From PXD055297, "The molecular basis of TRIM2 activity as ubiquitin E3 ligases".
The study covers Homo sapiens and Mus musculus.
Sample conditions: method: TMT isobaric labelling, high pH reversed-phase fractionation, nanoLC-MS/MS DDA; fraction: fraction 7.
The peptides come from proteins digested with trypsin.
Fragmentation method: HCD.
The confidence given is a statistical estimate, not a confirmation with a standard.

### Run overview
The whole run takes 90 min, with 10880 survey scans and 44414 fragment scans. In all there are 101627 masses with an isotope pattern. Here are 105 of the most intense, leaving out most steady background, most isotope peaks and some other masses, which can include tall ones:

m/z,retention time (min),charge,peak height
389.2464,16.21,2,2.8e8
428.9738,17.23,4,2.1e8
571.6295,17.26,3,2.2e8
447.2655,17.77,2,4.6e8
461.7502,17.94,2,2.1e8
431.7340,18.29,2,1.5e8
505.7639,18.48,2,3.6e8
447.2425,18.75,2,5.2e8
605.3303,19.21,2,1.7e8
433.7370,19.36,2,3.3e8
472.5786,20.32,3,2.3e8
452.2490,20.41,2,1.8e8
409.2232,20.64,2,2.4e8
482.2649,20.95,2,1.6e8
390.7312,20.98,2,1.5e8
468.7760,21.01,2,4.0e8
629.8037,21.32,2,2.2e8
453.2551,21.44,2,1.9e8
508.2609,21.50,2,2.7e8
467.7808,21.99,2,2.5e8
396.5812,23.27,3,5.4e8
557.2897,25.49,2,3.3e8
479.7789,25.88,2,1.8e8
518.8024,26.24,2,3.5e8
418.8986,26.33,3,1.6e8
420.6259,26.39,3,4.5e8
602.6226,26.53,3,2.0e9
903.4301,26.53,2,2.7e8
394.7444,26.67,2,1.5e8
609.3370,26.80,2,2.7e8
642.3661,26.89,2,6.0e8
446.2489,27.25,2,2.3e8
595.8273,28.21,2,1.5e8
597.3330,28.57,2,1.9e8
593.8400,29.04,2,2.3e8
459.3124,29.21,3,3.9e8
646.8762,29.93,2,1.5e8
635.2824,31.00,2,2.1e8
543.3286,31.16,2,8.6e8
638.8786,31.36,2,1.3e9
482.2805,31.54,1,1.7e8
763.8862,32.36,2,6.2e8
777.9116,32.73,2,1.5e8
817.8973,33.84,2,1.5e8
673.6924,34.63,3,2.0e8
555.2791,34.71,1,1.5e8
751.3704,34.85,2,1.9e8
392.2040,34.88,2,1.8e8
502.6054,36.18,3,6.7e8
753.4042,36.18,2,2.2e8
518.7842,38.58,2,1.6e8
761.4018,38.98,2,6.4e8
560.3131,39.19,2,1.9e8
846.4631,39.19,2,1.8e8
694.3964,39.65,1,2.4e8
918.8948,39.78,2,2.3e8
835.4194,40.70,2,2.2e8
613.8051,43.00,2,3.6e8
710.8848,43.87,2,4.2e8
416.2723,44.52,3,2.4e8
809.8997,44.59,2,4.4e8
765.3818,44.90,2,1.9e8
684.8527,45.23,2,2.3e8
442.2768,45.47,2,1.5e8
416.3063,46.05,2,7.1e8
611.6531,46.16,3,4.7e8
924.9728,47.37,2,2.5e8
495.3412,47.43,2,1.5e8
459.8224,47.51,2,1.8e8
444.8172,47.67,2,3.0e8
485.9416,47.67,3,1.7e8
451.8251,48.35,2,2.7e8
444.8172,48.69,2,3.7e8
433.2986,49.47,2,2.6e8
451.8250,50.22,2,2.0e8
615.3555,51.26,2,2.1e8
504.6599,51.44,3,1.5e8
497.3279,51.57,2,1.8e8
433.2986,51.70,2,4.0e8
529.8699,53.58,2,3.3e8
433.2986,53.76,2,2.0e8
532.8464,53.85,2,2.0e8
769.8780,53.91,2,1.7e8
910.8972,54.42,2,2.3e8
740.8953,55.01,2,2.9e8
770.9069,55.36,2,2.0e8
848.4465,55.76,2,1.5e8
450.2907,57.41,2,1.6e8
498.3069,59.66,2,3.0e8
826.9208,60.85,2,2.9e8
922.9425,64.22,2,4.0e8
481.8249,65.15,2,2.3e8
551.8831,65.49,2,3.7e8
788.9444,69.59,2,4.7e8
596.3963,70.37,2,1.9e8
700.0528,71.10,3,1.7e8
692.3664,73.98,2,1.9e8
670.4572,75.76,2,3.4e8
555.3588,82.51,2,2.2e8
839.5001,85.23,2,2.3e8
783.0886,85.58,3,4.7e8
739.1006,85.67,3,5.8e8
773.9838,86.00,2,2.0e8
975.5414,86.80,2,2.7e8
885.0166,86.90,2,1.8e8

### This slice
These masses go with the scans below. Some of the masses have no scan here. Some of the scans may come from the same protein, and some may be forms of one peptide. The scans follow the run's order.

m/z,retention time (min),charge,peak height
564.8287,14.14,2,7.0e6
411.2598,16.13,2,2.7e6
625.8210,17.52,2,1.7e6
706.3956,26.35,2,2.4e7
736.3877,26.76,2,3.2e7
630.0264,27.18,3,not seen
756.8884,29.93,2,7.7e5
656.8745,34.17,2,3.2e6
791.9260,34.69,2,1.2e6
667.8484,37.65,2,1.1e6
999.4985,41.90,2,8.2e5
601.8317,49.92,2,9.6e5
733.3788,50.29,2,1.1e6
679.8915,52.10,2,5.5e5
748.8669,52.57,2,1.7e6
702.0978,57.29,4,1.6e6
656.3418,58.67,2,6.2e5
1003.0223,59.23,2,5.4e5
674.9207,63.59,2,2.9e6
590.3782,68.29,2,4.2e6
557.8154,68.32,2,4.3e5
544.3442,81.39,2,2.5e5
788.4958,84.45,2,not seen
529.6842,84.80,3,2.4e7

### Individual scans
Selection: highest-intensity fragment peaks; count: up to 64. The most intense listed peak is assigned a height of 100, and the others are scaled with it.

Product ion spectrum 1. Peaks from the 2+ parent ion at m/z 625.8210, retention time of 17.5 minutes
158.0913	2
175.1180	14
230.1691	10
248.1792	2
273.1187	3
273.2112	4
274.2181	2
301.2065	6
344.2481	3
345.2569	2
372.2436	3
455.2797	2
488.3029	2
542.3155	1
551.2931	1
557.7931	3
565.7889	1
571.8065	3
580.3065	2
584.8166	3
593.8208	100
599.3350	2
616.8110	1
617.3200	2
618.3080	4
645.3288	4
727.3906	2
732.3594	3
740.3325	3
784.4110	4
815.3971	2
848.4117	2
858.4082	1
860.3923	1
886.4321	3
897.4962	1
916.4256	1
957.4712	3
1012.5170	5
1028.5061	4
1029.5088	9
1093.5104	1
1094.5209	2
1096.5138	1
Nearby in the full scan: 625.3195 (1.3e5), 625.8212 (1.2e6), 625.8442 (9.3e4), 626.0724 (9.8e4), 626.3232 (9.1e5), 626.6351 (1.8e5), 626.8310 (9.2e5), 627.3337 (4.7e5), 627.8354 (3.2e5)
Matches:
#1 [TMT6plex]-AAM[Oxidation]SGQGIDR 0.99
Annotation: y1-NH3 158.09, y1 175.12, tag ion 230.17, y2-NH3 273.12, a1 273.21, b1 301.21, a2 344.25, b2 372.24, b3-CH4SO 455.28, b4-CH4SO 542.32, prec-CH4SO 2+ 593.82, b5-CH4SO 599.34, prec-H2O 2+ 616.81, y6 645.33, b6-CH4SO 727.39, y7 732.36, b7-CH4SO 784.41, y8-CH4SO 815.40, b7 848.41, y9-CH4SO 886.43, b8-CH4SO 897.50, b9-CH4SO 1012.52

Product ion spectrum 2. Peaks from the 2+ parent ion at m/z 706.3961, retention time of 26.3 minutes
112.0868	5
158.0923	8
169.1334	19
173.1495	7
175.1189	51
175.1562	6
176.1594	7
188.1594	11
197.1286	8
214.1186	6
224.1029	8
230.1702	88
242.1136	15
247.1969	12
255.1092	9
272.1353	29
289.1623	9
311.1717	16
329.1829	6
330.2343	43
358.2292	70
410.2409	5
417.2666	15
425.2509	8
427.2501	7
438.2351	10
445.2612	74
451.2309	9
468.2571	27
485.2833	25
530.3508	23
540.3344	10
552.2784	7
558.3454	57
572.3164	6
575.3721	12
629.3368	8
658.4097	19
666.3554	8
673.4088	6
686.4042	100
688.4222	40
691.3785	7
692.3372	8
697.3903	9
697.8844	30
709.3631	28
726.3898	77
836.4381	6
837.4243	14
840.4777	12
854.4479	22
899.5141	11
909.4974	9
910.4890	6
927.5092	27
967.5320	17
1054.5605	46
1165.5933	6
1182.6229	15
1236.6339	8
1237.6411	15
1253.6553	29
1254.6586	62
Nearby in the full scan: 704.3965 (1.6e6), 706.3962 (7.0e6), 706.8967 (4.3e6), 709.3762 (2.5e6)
Matches:
#1 [TMT6plex]-QSIQPGSPVNR 0.99
Annotation: imm. R-NH3 112.09, y1-NH3 158.09, PV-CO internal 169.13, y1 175.12, PV internal 197.13, VN internal 214.12, PGS-H2O internal 224.10, tag ion 230.17, PGS internal 242.11, y2-NH3 272.14, y2 289.16, PVN internal 311.17, SIQ internal 329.18, a1 330.23, b1 358.23, a2 417.27, b2-H2O 427.25, PGSPV internal 438.24, b2 445.26, y4-NH3 468.26, y4 485.28, a3 530.35, b3-H2O 540.33, PGSPVN internal 552.28, b3 558.35, y5 572.32, y6 629.34, a4 658.41, b4 686.40, prec-H2O 2+ 697.39, prec-NH3 2+ 697.88, y7-NH3 709.36, y7 726.39, y8-H2O 836.44, y8-NH3 837.42, b6 840.48, y8 854.45, a7 899.51, b7-H2O 909.50, b7-NH3 910.49, b7 927.51, y9 967.53, y10 1054.56

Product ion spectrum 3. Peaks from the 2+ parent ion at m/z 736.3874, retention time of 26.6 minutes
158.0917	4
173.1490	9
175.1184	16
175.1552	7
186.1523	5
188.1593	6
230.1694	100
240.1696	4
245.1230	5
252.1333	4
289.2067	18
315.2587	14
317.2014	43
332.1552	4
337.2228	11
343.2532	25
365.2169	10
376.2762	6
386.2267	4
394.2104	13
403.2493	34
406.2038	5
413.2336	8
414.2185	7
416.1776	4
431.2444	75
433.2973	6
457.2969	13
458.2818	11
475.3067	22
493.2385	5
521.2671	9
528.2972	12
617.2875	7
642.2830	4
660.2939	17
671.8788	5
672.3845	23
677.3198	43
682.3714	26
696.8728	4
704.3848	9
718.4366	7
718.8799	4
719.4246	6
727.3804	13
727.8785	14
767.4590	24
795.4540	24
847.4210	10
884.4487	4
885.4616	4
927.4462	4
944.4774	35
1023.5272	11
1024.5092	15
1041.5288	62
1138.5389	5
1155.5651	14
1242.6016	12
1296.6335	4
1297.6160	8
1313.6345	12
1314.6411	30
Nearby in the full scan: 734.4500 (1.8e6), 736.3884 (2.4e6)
Matches:
#1 [TMT6plex]-SNPPGIPSSGSSR 0.99
Annotation: y1-NH3 158.09, y1 175.12, tag ion 230.17, y2-NH3 245.12, PPG internal 252.13, a1 289.21, b1 317.20, y3-NH3 332.16, PPGI internal 365.22, a2 403.25, y4 406.20, b2-H2O 413.23, b2-NH3 414.22, PSSGS internal 416.18, b2 431.24, y5 493.24, y11 2+ 521.27, b3 528.30, y7-NH3 660.29, y7 677.32, b5 682.37, prec-H2O 2+ 727.38, prec-NH3 2+ 727.88, a6 767.46, b6 795.45, y9 847.42, y10-NH3 927.45, y10 944.48, y11-H2O 1023.53, y11-NH3 1024.51, y11 1041.53, y12-NH3 1138.54, y12 1155.57

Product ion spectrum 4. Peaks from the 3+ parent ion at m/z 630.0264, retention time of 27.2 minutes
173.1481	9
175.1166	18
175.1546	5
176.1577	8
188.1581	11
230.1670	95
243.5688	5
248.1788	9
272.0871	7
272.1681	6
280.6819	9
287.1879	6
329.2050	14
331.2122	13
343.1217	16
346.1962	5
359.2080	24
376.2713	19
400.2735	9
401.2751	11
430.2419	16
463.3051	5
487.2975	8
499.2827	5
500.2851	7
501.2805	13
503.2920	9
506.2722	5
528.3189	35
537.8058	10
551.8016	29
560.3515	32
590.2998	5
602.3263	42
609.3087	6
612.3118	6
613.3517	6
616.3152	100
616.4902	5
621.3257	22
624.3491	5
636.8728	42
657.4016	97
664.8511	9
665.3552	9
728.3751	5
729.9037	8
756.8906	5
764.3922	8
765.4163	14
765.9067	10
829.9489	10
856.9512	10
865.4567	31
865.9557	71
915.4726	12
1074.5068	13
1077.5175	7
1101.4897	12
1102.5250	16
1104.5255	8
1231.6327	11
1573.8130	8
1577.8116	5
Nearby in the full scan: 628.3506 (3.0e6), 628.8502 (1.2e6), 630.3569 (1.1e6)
Matches:
#1 [TMT6plex]-EAADK[TMT6plex]EEPPSK[TMT6plex] 0.99
Annotation: tag ion 230.17, y3-NH3 2+ 272.17, y3 2+ 280.68, y4 2+ 329.21, a1 331.21, b1 359.21, y1 376.27, b2 430.24, y2 463.31, K[TMT6plex]E internal 487.30, b3 501.28, b6 2+ 551.80, y3 560.35, DK[TMT6plex]E internal 602.33, b4 616.32, prec-NH3 3+ 624.35, y7 2+ 636.87, y4 657.40, b8 2+ 664.85, b8 2+ isotope 665.36, y9 2+ 729.90, b10 2+ 756.89, y10 2+ 765.42, y6 915.47, b7 1231.63

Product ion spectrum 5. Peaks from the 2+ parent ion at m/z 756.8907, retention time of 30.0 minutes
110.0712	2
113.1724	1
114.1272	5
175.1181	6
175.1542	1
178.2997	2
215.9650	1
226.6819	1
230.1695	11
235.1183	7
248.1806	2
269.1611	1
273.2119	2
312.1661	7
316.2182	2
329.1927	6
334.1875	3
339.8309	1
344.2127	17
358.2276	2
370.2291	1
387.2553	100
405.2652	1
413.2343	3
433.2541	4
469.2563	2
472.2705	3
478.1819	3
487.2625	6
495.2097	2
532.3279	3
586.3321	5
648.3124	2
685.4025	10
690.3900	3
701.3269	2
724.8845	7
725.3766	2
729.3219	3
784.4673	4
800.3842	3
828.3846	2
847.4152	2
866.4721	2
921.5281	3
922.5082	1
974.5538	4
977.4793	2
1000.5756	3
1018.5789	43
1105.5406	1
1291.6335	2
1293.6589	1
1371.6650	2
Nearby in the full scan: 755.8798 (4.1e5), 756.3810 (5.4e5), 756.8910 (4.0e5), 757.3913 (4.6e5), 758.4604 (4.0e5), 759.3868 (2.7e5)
Matches:
#1 [TMT6plex]-NC[Trioxidation]PHVVVGTPGR 0.90
Annotation: imm. H 110.07, y1 175.12, tag ion 230.17, y3-NH3 312.17, a1 316.22, y3 329.19, PHV internal 334.19, b1 344.21, PHVV internal 433.25, y5-H2O 469.26, b2-NH3 478.18, y5 487.26, b2 495.21, PHVVV internal 532.33, y6 586.33, y7 685.40, a4 701.33, b4 729.32, y8 784.47, b5 828.38, y9 921.53, y10-H2O 1000.58, y10 1018.58

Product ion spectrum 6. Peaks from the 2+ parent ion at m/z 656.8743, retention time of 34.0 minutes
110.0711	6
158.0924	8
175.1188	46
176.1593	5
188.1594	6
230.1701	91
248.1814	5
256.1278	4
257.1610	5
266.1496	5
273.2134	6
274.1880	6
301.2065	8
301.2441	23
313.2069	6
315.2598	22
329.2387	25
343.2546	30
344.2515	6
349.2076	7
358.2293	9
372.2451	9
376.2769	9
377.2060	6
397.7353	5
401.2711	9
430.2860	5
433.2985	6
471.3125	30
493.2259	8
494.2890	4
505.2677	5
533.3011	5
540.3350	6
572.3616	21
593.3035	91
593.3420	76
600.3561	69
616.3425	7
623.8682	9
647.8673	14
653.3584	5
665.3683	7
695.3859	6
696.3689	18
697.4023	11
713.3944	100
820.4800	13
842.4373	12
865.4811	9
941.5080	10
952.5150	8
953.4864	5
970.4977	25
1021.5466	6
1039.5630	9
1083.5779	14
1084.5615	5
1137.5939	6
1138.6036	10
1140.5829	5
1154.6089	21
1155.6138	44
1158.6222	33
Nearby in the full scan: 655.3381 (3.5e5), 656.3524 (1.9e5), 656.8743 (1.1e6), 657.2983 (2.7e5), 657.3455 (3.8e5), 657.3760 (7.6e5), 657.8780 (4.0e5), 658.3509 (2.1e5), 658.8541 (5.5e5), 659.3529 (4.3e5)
Matches:
#1 [TMT6plex]-LQEPPASSVR 0.99
Annotation: y1-NH3 158.09, y1 175.12, tag ion 230.17, PAS internal 256.13, y2-NH3 257.16, PPA internal 266.15, y2 274.19, a1 315.26, b1 343.25, b2 471.31, a3 572.36, b3 600.36, y6 616.34, prec-H2O 2+ 647.87, y7-H2O 695.39, y7-NH3 696.37, b4 697.40, y7 713.39, y8 842.44, y9 970.50, b8-H2O 1021.55, b8 1039.56

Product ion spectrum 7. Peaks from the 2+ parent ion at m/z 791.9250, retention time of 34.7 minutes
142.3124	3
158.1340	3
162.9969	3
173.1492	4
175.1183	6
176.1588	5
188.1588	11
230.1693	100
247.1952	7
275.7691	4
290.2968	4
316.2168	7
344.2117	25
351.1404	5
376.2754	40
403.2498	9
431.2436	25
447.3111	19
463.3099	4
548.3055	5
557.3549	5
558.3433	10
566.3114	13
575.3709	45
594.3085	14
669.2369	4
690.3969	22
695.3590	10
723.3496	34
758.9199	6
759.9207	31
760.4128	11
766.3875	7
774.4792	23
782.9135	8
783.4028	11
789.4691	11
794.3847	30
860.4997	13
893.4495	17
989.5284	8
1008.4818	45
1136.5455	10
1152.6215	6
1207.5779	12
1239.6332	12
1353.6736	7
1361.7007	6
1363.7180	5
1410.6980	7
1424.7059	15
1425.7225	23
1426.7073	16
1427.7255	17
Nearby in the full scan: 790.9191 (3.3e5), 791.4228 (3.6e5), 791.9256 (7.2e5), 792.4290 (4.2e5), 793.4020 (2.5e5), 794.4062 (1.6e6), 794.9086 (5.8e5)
Matches:
#1 [TMT6plex]-NSYEAVDQAK[TMT6plex] 0.99
Annotation: tag ion 230.17, a1 316.22, b1 344.21, y1 376.28, a2 403.25, b2 431.24, y2 447.31, y3-NH3 558.34, a3 566.31, y3 575.37, b3 594.31, y4 690.40, a4 695.36, b4 723.35, a5 766.39, prec-H2O 2+ 782.91, prec-NH3 2+ 783.40, y5 789.47, b5 794.38, y6 860.50, b6 893.45, b7 1008.48, b8 1136.55, y8 1152.62, b9 1207.58, y9 1239.63

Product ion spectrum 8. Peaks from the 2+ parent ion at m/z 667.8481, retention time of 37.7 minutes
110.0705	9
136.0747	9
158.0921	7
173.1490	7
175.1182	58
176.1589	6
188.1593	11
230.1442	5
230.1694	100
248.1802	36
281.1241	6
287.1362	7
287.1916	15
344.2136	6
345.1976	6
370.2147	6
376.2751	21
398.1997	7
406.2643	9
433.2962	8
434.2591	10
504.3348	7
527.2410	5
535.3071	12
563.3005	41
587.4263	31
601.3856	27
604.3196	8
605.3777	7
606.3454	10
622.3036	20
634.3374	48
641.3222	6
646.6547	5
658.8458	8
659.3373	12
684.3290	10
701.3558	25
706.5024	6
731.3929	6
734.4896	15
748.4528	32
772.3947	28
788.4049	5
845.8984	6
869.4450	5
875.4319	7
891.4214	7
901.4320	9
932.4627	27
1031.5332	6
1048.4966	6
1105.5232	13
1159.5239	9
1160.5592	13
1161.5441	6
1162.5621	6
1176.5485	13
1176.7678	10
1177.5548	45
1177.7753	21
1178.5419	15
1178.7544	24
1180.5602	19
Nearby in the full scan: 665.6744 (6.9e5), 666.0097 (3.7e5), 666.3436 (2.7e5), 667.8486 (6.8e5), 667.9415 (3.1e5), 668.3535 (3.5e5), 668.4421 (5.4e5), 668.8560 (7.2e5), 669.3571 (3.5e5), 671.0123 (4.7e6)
Matches:
#1 [TMT6plex]-GFEAPGSGVER 0.99
Annotation: y1-NH3 158.09, y1 175.12, tag ion 230.17, y2-NH3 287.14, b1 287.19, PGSGV internal 398.20, a2 406.26, b2 434.26, PGSGVE internal 527.24, a3 535.31, b3 563.30, a4 606.35, b4 634.34, prec-H2O 2+ 658.85, prec-NH3 2+ 659.34, y7-NH3 684.33, y7 701.36, b5 731.39, y8 772.39, b6 788.40, b7 875.43, y9 901.43, b8 932.46, b9 1031.53, y10 1048.50, b10 1160.56

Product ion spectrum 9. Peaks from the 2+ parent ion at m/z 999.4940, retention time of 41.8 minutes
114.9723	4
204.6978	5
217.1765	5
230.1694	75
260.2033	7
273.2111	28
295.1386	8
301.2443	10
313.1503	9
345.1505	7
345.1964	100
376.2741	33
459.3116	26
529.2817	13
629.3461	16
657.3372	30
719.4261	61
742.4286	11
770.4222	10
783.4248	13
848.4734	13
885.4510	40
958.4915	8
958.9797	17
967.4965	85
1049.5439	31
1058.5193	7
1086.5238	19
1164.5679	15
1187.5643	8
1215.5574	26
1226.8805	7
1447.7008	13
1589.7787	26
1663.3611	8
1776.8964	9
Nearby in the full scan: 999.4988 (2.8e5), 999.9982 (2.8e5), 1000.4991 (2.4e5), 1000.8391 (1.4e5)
Matches:
#1 [TMT6plex]-DPSQIDSNEPYM[Oxidation]K[TMT6plex] 0.99
Annotation: tag ion 230.17, PSQ-H2O internal 295.14, PSQ internal 313.15, b1 345.20, y1 376.27, y2-CH4SO 459.31, b3 529.28, a4 629.35, b4 657.34, y4-CH4SO 719.43, a5 742.43, b5 770.42, y4 783.42, y5-CH4SO 848.47, b6 885.45, prec-CH4SO 2+ 967.50, y7-CH4SO 1049.54, b8 1086.52, y8-CH4SO 1164.57, a9 1187.56, b9 1215.56

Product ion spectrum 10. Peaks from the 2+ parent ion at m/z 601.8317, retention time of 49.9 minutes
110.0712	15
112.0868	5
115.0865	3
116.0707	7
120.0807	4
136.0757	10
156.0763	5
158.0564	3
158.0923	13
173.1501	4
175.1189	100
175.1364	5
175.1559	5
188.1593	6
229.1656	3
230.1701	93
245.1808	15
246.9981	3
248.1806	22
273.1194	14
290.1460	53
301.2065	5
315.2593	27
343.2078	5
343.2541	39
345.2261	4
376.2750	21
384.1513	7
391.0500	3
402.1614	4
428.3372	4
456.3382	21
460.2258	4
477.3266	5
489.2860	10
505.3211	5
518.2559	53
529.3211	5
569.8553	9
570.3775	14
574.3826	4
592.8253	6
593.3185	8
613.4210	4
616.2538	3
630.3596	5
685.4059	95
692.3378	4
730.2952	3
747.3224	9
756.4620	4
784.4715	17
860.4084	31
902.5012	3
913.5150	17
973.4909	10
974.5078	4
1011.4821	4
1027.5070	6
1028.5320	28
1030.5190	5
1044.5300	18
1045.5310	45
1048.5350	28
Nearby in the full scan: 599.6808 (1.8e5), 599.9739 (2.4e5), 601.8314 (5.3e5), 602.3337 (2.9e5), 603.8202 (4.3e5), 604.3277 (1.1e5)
Matches:
#1 [TMT6plex]-ILNDVQ[Deamidated]DR 0.99
Annotation: imm. R-NH3 112.09, y1-NH3 158.09, y1 175.12, tag ion 230.17, y2-NH3 273.12, y2 290.15, a1 315.26, b1 343.25, y3-NH3 402.16, a2 428.34, b2 456.34, y4 518.26, b3 570.38, prec-H2O 2+ 592.83, prec-NH3 2+ 593.32, y5-NH3 616.25, b4 685.41, y6-NH3 730.30, y6 747.32, b5 784.47, y7 860.41, b6 913.52, b7 1028.53

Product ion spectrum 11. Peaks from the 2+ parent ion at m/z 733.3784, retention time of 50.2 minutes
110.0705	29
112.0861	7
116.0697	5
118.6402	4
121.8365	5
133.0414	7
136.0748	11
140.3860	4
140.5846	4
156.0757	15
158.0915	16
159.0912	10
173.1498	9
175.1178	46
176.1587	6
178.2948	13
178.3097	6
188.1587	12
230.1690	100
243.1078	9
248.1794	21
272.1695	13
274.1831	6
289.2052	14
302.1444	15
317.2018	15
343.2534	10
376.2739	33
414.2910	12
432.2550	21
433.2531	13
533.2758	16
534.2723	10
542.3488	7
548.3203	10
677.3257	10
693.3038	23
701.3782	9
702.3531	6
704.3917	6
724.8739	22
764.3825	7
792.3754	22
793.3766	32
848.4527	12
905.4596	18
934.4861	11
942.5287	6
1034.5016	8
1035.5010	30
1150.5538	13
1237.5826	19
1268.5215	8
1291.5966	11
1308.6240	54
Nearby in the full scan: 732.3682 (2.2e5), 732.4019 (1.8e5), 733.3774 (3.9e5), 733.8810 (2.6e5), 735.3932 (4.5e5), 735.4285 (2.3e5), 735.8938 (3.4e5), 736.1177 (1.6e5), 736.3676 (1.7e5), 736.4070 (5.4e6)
Matches:
#1 [TMT6plex]-SSEC[Carbamidomethyl]VLELGSR 0.99
Annotation: imm. R-NH3 112.09, imm. C(cam) 133.04, y1-NH3 158.09, y1 175.12, tag ion 230.17, a1 289.21, y3-NH3 302.14, b1 317.20, y4 432.26, b3 533.28, b4 693.30, a5 764.38, b5 792.38, b6 905.46, b7 1034.50

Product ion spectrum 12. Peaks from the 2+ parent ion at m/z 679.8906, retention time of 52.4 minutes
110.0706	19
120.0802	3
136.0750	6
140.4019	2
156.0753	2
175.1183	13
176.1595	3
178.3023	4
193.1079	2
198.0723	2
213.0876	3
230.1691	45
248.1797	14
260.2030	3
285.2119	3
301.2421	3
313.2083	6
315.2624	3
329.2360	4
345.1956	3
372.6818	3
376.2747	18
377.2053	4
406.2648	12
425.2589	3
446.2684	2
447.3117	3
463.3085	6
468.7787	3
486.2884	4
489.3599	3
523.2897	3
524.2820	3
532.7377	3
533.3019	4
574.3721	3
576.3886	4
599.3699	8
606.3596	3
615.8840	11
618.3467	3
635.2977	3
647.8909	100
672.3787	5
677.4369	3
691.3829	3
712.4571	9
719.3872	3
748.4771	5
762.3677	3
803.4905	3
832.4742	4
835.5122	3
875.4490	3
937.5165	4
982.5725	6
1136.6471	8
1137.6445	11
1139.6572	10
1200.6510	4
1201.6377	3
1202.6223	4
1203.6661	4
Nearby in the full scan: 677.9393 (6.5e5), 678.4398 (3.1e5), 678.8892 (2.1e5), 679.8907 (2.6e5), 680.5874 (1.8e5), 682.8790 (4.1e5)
Matches:
#1 [TMT6plex]-M[Oxidation]FSATLSK[TMT6plex] 0.90
Annotation: imm. F 120.08, tag ion 230.17, y1 376.27, b1 377.21, y2 463.31, b2 524.28, y3 576.39, b4-CH4SO 618.35, prec-CH4SO 2+ 647.89, y4 677.44, b5-CH4SO 719.39, y5 748.48, b6-CH4SO 832.47, y6 835.51, y7 982.57

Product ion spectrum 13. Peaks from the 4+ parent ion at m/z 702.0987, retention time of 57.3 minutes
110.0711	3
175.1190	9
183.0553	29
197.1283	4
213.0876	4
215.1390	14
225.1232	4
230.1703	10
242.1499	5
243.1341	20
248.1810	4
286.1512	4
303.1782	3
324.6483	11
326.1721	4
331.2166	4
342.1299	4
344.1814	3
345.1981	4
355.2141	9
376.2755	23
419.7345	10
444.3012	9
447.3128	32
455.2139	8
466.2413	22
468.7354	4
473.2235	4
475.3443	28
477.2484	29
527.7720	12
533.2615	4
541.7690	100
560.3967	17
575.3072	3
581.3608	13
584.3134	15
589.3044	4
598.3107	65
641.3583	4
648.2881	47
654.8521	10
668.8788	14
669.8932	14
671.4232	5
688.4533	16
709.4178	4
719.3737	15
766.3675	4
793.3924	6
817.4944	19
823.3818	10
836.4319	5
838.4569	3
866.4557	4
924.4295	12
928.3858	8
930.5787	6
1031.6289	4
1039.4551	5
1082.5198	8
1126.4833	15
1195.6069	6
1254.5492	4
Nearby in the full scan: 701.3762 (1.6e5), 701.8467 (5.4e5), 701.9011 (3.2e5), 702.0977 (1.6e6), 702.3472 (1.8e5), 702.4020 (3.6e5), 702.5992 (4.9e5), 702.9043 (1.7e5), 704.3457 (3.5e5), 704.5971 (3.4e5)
Matches:
#1 [TMT6plex]-AHETVADELISC[Carbamidomethyl]PGC[Carbamidomethyl]ERVYLTR 0.25
Annotation: imm. H 110.07, y1 175.12, tag ion 230.17, b6 2+ 419.73, b7 2+ 477.25, b8 2+ 541.77, b9-H2O 2+ 589.30, b9 2+ 598.31, b10 2+ 654.85, b6 838.46, b8 1082.52, b9 1195.61

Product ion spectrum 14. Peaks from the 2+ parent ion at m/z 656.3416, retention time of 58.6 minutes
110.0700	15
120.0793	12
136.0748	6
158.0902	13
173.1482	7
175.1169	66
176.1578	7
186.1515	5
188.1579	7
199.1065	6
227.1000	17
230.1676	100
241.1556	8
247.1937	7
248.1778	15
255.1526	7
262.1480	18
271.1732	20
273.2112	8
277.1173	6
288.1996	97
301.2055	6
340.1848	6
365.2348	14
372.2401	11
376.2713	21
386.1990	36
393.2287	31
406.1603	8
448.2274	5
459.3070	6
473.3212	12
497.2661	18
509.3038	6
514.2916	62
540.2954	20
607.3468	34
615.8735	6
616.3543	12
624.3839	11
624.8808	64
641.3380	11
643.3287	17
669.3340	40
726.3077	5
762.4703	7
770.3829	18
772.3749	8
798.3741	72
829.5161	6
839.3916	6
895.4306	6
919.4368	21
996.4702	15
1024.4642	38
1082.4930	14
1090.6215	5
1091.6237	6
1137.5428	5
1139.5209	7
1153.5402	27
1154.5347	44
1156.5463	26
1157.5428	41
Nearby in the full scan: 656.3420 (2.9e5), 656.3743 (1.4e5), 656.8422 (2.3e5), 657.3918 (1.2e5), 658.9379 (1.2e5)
Matches:
#1 [TMT6plex]-YFEEPELR 0.99
Annotation: imm. F 120.08, imm. Y 136.07, y1-NH3 158.09, y1 175.12, EP-CO internal 199.11, EP internal 227.10, tag ion 230.17, y2-NH3 271.17, FE internal 277.12, y2 288.20, PEL internal 340.18, a1 365.23, b1 393.23, y4-NH3 497.27, y4 514.29, b2 540.30, a3 641.34, y5 643.33, b3 669.33, a4 770.38, y6 772.37, b4 798.37, b5 895.43, y7 919.44, a6 996.47, b6 1024.46, b7 1137.54

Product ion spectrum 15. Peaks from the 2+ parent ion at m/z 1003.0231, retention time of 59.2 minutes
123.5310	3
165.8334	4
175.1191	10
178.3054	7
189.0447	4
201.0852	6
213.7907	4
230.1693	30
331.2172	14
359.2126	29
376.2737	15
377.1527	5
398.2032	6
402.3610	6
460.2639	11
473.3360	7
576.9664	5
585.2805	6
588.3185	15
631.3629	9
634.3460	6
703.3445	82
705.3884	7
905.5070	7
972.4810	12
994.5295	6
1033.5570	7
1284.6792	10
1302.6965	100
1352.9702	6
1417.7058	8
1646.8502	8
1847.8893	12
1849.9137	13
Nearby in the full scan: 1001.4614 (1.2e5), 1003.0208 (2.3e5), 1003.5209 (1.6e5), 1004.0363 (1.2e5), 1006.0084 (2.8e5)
Matches:
#1 [TMT6plex]-ETQDPTAQSLAASLSTR 0.99
Annotation: y1 175.12, tag ion 230.17, a1 331.22, b1 359.21, PTAQ internal 398.20, b2 460.26, b3 588.32, y6 634.35, b4 703.34, y7 705.39, y9 905.51, b7 972.48, y10 1033.56, y13-H2O 1284.68, y13 1302.70, y14 1417.71, y16 1646.85

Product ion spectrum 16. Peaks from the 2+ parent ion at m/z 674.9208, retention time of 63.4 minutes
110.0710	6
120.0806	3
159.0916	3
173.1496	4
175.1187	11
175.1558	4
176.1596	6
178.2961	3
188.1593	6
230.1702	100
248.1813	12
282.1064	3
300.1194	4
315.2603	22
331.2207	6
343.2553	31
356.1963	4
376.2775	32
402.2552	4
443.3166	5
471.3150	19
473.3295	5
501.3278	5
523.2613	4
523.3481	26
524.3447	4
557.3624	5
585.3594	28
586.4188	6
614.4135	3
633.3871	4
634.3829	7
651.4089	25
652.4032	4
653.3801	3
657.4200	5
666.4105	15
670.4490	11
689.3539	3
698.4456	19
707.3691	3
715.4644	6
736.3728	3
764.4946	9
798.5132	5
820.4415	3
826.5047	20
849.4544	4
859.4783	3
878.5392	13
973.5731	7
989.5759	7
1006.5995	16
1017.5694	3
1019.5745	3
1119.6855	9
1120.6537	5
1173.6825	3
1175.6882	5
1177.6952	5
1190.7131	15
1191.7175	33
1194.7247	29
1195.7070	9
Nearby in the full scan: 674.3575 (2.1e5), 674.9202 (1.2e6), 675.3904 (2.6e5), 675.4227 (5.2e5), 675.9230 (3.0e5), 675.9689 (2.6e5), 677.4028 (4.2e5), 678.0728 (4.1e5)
Matches:
#1 [TMT6plex]-LQNIQFK[TMT6plex] 0.99
Annotation: imm. F 120.08, tag ion 230.17, a1 315.26, b1 343.26, QNI internal 356.20, y1 376.28, a2 443.32, b2 471.32, y2 523.35, a3 557.36, b3 585.36, y3-NH3 634.38, y3 651.41, prec-NH3 2+ 666.41, a4 670.45, b4 698.45, y4 764.49, a5 798.51, b5 826.50, y5 878.54, b6 973.57, y6-NH3 989.58, y6 1006.60

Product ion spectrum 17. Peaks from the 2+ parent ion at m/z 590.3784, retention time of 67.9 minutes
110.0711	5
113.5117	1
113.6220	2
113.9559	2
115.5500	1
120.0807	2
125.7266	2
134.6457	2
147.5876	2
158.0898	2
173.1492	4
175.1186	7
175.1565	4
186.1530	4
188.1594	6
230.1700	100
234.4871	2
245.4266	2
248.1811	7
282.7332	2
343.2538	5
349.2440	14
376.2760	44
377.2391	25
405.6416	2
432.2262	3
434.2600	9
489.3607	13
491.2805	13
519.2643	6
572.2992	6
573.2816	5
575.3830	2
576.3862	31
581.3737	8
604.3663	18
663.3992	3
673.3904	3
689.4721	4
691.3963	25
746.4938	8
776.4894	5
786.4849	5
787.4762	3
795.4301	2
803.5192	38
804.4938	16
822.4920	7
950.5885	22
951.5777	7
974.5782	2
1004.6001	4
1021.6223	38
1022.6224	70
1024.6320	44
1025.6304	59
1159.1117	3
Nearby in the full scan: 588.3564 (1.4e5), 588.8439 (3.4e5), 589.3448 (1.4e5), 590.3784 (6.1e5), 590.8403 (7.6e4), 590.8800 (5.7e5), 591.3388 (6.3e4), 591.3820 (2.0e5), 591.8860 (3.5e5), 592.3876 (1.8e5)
Matches:
#1 [TMT6plex]-FGGLSIK[TMT6plex] 0.99
Annotation: imm. F 120.08, tag ion 230.17, a1 349.24, y1 376.28, b1 377.24, b2 434.26, y2 489.36, b3 491.28, y3 576.39, prec-H2O 2+ 581.37, b4 604.37, a5 663.40, b5-H2O 673.39, y4 689.47, b5 691.40, y5 746.49, y6 803.52

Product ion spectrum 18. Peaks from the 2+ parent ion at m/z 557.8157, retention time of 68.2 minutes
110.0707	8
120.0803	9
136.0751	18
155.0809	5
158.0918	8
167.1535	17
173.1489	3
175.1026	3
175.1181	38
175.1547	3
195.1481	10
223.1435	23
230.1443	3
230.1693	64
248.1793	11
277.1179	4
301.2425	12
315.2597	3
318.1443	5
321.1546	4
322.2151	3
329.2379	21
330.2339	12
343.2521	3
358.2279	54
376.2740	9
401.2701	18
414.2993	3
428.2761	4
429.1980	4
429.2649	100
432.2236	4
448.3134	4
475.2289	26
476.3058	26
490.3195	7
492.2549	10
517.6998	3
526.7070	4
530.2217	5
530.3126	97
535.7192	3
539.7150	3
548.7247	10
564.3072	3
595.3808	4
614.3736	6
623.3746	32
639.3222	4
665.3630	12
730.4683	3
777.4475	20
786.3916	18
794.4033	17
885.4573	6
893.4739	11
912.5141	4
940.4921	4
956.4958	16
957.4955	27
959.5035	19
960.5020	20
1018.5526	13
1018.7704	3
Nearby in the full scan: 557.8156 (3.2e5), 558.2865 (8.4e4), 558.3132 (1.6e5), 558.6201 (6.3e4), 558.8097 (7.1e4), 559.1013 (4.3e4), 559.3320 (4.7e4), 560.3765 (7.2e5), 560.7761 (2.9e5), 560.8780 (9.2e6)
Matches:
#1 [TMT6plex]-VFFPGYR 0.95
Annotation: imm. F 120.08, imm. Y 136.08, y1-NH3 158.09, y1 175.12, tag ion 230.17, a1 301.24, PGY internal 318.14, y2-NH3 321.15, b1 329.24, a2 448.31, y4-NH3 475.23, b2 476.31, y4 492.25, a3 595.38, b3 623.37, y5 639.32, b5 777.45, y6 786.39

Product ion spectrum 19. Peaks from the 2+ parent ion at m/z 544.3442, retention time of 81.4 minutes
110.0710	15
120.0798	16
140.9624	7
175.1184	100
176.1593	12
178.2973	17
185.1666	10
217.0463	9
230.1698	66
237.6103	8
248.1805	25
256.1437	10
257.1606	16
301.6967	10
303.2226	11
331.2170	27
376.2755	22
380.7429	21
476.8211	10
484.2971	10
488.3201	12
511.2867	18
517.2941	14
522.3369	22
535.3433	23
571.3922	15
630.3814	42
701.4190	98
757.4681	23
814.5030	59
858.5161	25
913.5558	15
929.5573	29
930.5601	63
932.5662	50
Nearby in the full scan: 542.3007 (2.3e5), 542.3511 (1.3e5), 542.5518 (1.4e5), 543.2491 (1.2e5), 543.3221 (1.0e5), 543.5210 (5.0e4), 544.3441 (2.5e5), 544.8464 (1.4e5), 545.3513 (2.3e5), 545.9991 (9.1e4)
Matches:
#1 [TMT6plex]-TWLALVR 0.98
Annotation: y1 175.12, tag ion 230.17, y2-NH3 257.16, a1 303.22, b1 331.22, b2 517.29, prec-H2O 2+ 535.34, y5 571.39, b3 630.38, b4 701.42, y6 757.47, b5 814.50, b6 913.56

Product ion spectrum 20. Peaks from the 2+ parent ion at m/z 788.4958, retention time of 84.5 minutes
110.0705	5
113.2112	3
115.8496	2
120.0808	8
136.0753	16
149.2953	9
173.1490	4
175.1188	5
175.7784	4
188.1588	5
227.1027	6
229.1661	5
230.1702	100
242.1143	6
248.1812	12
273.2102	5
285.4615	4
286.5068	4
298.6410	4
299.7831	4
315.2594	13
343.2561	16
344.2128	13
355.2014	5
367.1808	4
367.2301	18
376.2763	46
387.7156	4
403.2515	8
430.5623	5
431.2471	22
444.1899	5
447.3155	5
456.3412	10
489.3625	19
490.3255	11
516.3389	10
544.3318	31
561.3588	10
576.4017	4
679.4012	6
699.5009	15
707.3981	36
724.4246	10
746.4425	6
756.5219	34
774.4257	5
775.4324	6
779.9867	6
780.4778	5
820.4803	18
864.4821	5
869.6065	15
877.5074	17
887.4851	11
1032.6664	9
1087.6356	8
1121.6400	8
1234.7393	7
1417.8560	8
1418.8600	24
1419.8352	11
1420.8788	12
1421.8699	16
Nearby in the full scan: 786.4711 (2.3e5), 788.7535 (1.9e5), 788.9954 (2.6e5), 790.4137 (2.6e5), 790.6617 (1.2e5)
Matches:
#1 [TMT6plex]-NSLYLGPILK[TMT6plex] 0.99
Annotation: imm. Y 136.08, tag ion 230.17, b1 344.21, y1 376.28, a2 403.25, b2 431.25, y2 489.36, a3 516.34, b3 544.33, a4 679.40, y4 699.50, b4 707.40, y5 756.52, prec-NH3 2+ 779.99, b5 820.48, y6 869.61, b6 877.51, y7 1032.67, b8 1087.64

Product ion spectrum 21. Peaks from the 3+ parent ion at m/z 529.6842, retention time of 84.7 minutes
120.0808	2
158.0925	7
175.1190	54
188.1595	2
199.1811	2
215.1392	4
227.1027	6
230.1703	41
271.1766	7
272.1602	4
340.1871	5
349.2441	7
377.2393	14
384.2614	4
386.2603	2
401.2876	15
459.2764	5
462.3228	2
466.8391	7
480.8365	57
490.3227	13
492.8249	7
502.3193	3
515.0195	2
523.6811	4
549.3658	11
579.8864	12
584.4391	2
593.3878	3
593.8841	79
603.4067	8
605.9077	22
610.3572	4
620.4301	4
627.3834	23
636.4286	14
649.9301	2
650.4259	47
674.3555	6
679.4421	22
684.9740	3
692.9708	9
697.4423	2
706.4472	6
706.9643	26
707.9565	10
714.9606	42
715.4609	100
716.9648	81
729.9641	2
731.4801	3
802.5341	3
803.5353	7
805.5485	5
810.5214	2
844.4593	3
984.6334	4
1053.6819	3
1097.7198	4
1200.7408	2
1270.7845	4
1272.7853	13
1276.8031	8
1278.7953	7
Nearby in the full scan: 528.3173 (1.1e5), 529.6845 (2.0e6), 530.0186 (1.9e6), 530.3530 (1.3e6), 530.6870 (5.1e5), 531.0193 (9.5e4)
Matches:
#1 [TMT6plex]-FLLK[TMT6plex]PELLR 0.99
Annotation: imm. F 120.08, y1-NH3 158.09, y1 175.12, PE internal 227.10, tag ion 230.17, y2-NH3 271.18, PEL internal 340.19, a1 349.24, b1 377.24, y3-NH3 384.26, y3 401.29, a2 462.32, b4 2+ 480.84, b2 490.32, y6 2+ 492.82, prec-H2O 3+ 523.68, y7 2+ 549.37, b6 2+ 593.88, b3 603.41, y8 2+ 605.91, y5-NH3 610.36, y5 627.38, b7 2+ 650.43, LK[TMT6plex]PE internal 697.44, b8 2+ 706.96, y6 984.63, y7 1097.72

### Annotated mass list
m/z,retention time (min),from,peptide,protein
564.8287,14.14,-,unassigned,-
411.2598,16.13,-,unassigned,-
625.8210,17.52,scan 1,[TMT6plex]-AAM[Oxidation]SGQGIDR,Cpt1c
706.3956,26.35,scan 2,[TMT6plex]-QSIQPGSPVNR,Plxnb1
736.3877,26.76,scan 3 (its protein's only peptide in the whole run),[TMT6plex]-SNPPGIPSSGSSR,Zc2hc1a (rests on one peptide)
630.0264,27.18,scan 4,[TMT6plex]-EAADK[TMT6plex]EEPPSK[TMT6plex],Cpsf1
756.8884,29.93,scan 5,[TMT6plex]-NC[Trioxidation]PHVVVGTPGR,Ddx39a
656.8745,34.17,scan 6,[TMT6plex]-LQEPPASSVR,Cpsf1
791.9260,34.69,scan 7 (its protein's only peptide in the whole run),[TMT6plex]-NSYEAVDQAK[TMT6plex],Mgme1 (rests on one peptide)
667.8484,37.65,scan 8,[TMT6plex]-GFEAPGSGVER,Dcps
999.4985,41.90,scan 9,[TMT6plex]-DPSQIDSNEPYM[Oxidation]K[TMT6plex],Eif3i
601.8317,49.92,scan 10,[TMT6plex]-ILNDVQ[Deamidated]DR,Ddx39a (or a close relative)
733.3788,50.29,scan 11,[TMT6plex]-SSEC[Carbamidomethyl]VLELGSR,Plxnb1
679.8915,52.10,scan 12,[TMT6plex]-M[Oxidation]FSATLSK[TMT6plex],Ddx39a (or a close relative)
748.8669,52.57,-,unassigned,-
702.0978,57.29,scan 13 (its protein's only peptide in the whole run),[TMT6plex]-AHETVADELISC[Carbamidomethyl]PGC[Carbamidomethyl]ERVYLTR (only a guess),"TRIM66, if the peptide is right (rests on one peptide)"
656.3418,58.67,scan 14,[TMT6plex]-YFEEPELR,Cpsf1
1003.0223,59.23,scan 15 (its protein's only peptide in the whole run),[TMT6plex]-ETQDPTAQSLAASLSTR,Vwa8 (rests on one peptide)
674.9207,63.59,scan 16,[TMT6plex]-LQNIQFK[TMT6plex],Acads
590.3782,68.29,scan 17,[TMT6plex]-FGGLSIK[TMT6plex],Ddx39a (or a close relative)
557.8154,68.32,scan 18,[TMT6plex]-VFFPGYR,Plxnb1
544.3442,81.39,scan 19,[TMT6plex]-TWLALVR,Cpt1c
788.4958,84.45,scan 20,[TMT6plex]-NSLYLGPILK[TMT6plex],Acads
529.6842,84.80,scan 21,[TMT6plex]-FLLK[TMT6plex]PELLR,Ddx39a (or a close relative)

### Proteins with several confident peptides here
- Scans 1 and 19: 2 peptides of Palmitoyl thioesterase CPT1C (Cpt1c, Q8BGD5). These scans cover residues 149-155 and 641-650 of its 798 residues.
- Scans 2, 11 and 18: 3 peptides of Plexin-B1 (Plxnb1, Q8CJH3). These scans cover residues 445-455, 947-957 and 1559-1565 of its 2119 residues.
- Scans 4, 6 and 14: 3 peptides of Cleavage and polyadenylation specificity factor subunit 1 (Cpsf1, Q9EPU4). These scans cover residues 122-129 and 400-420 of its 1441 residues.
- Scans 5, 10, 12, 17 and 21: 5 peptides of ATP-dependent RNA helicase DDX39A (Ddx39a, Q8VDW0). These scans cover residues 49-57, 148-154, 163-174, 225-232 and 398-405 of its 427 residues. 4 of the peptides could also come from a close relative.
- Scans 16 and 20: 2 peptides of Short-chain specific acyl-CoA dehydrogenase, mitochondrial (Acads, Q07417). These scans cover residues 120-129 and 307-313 of its 412 residues.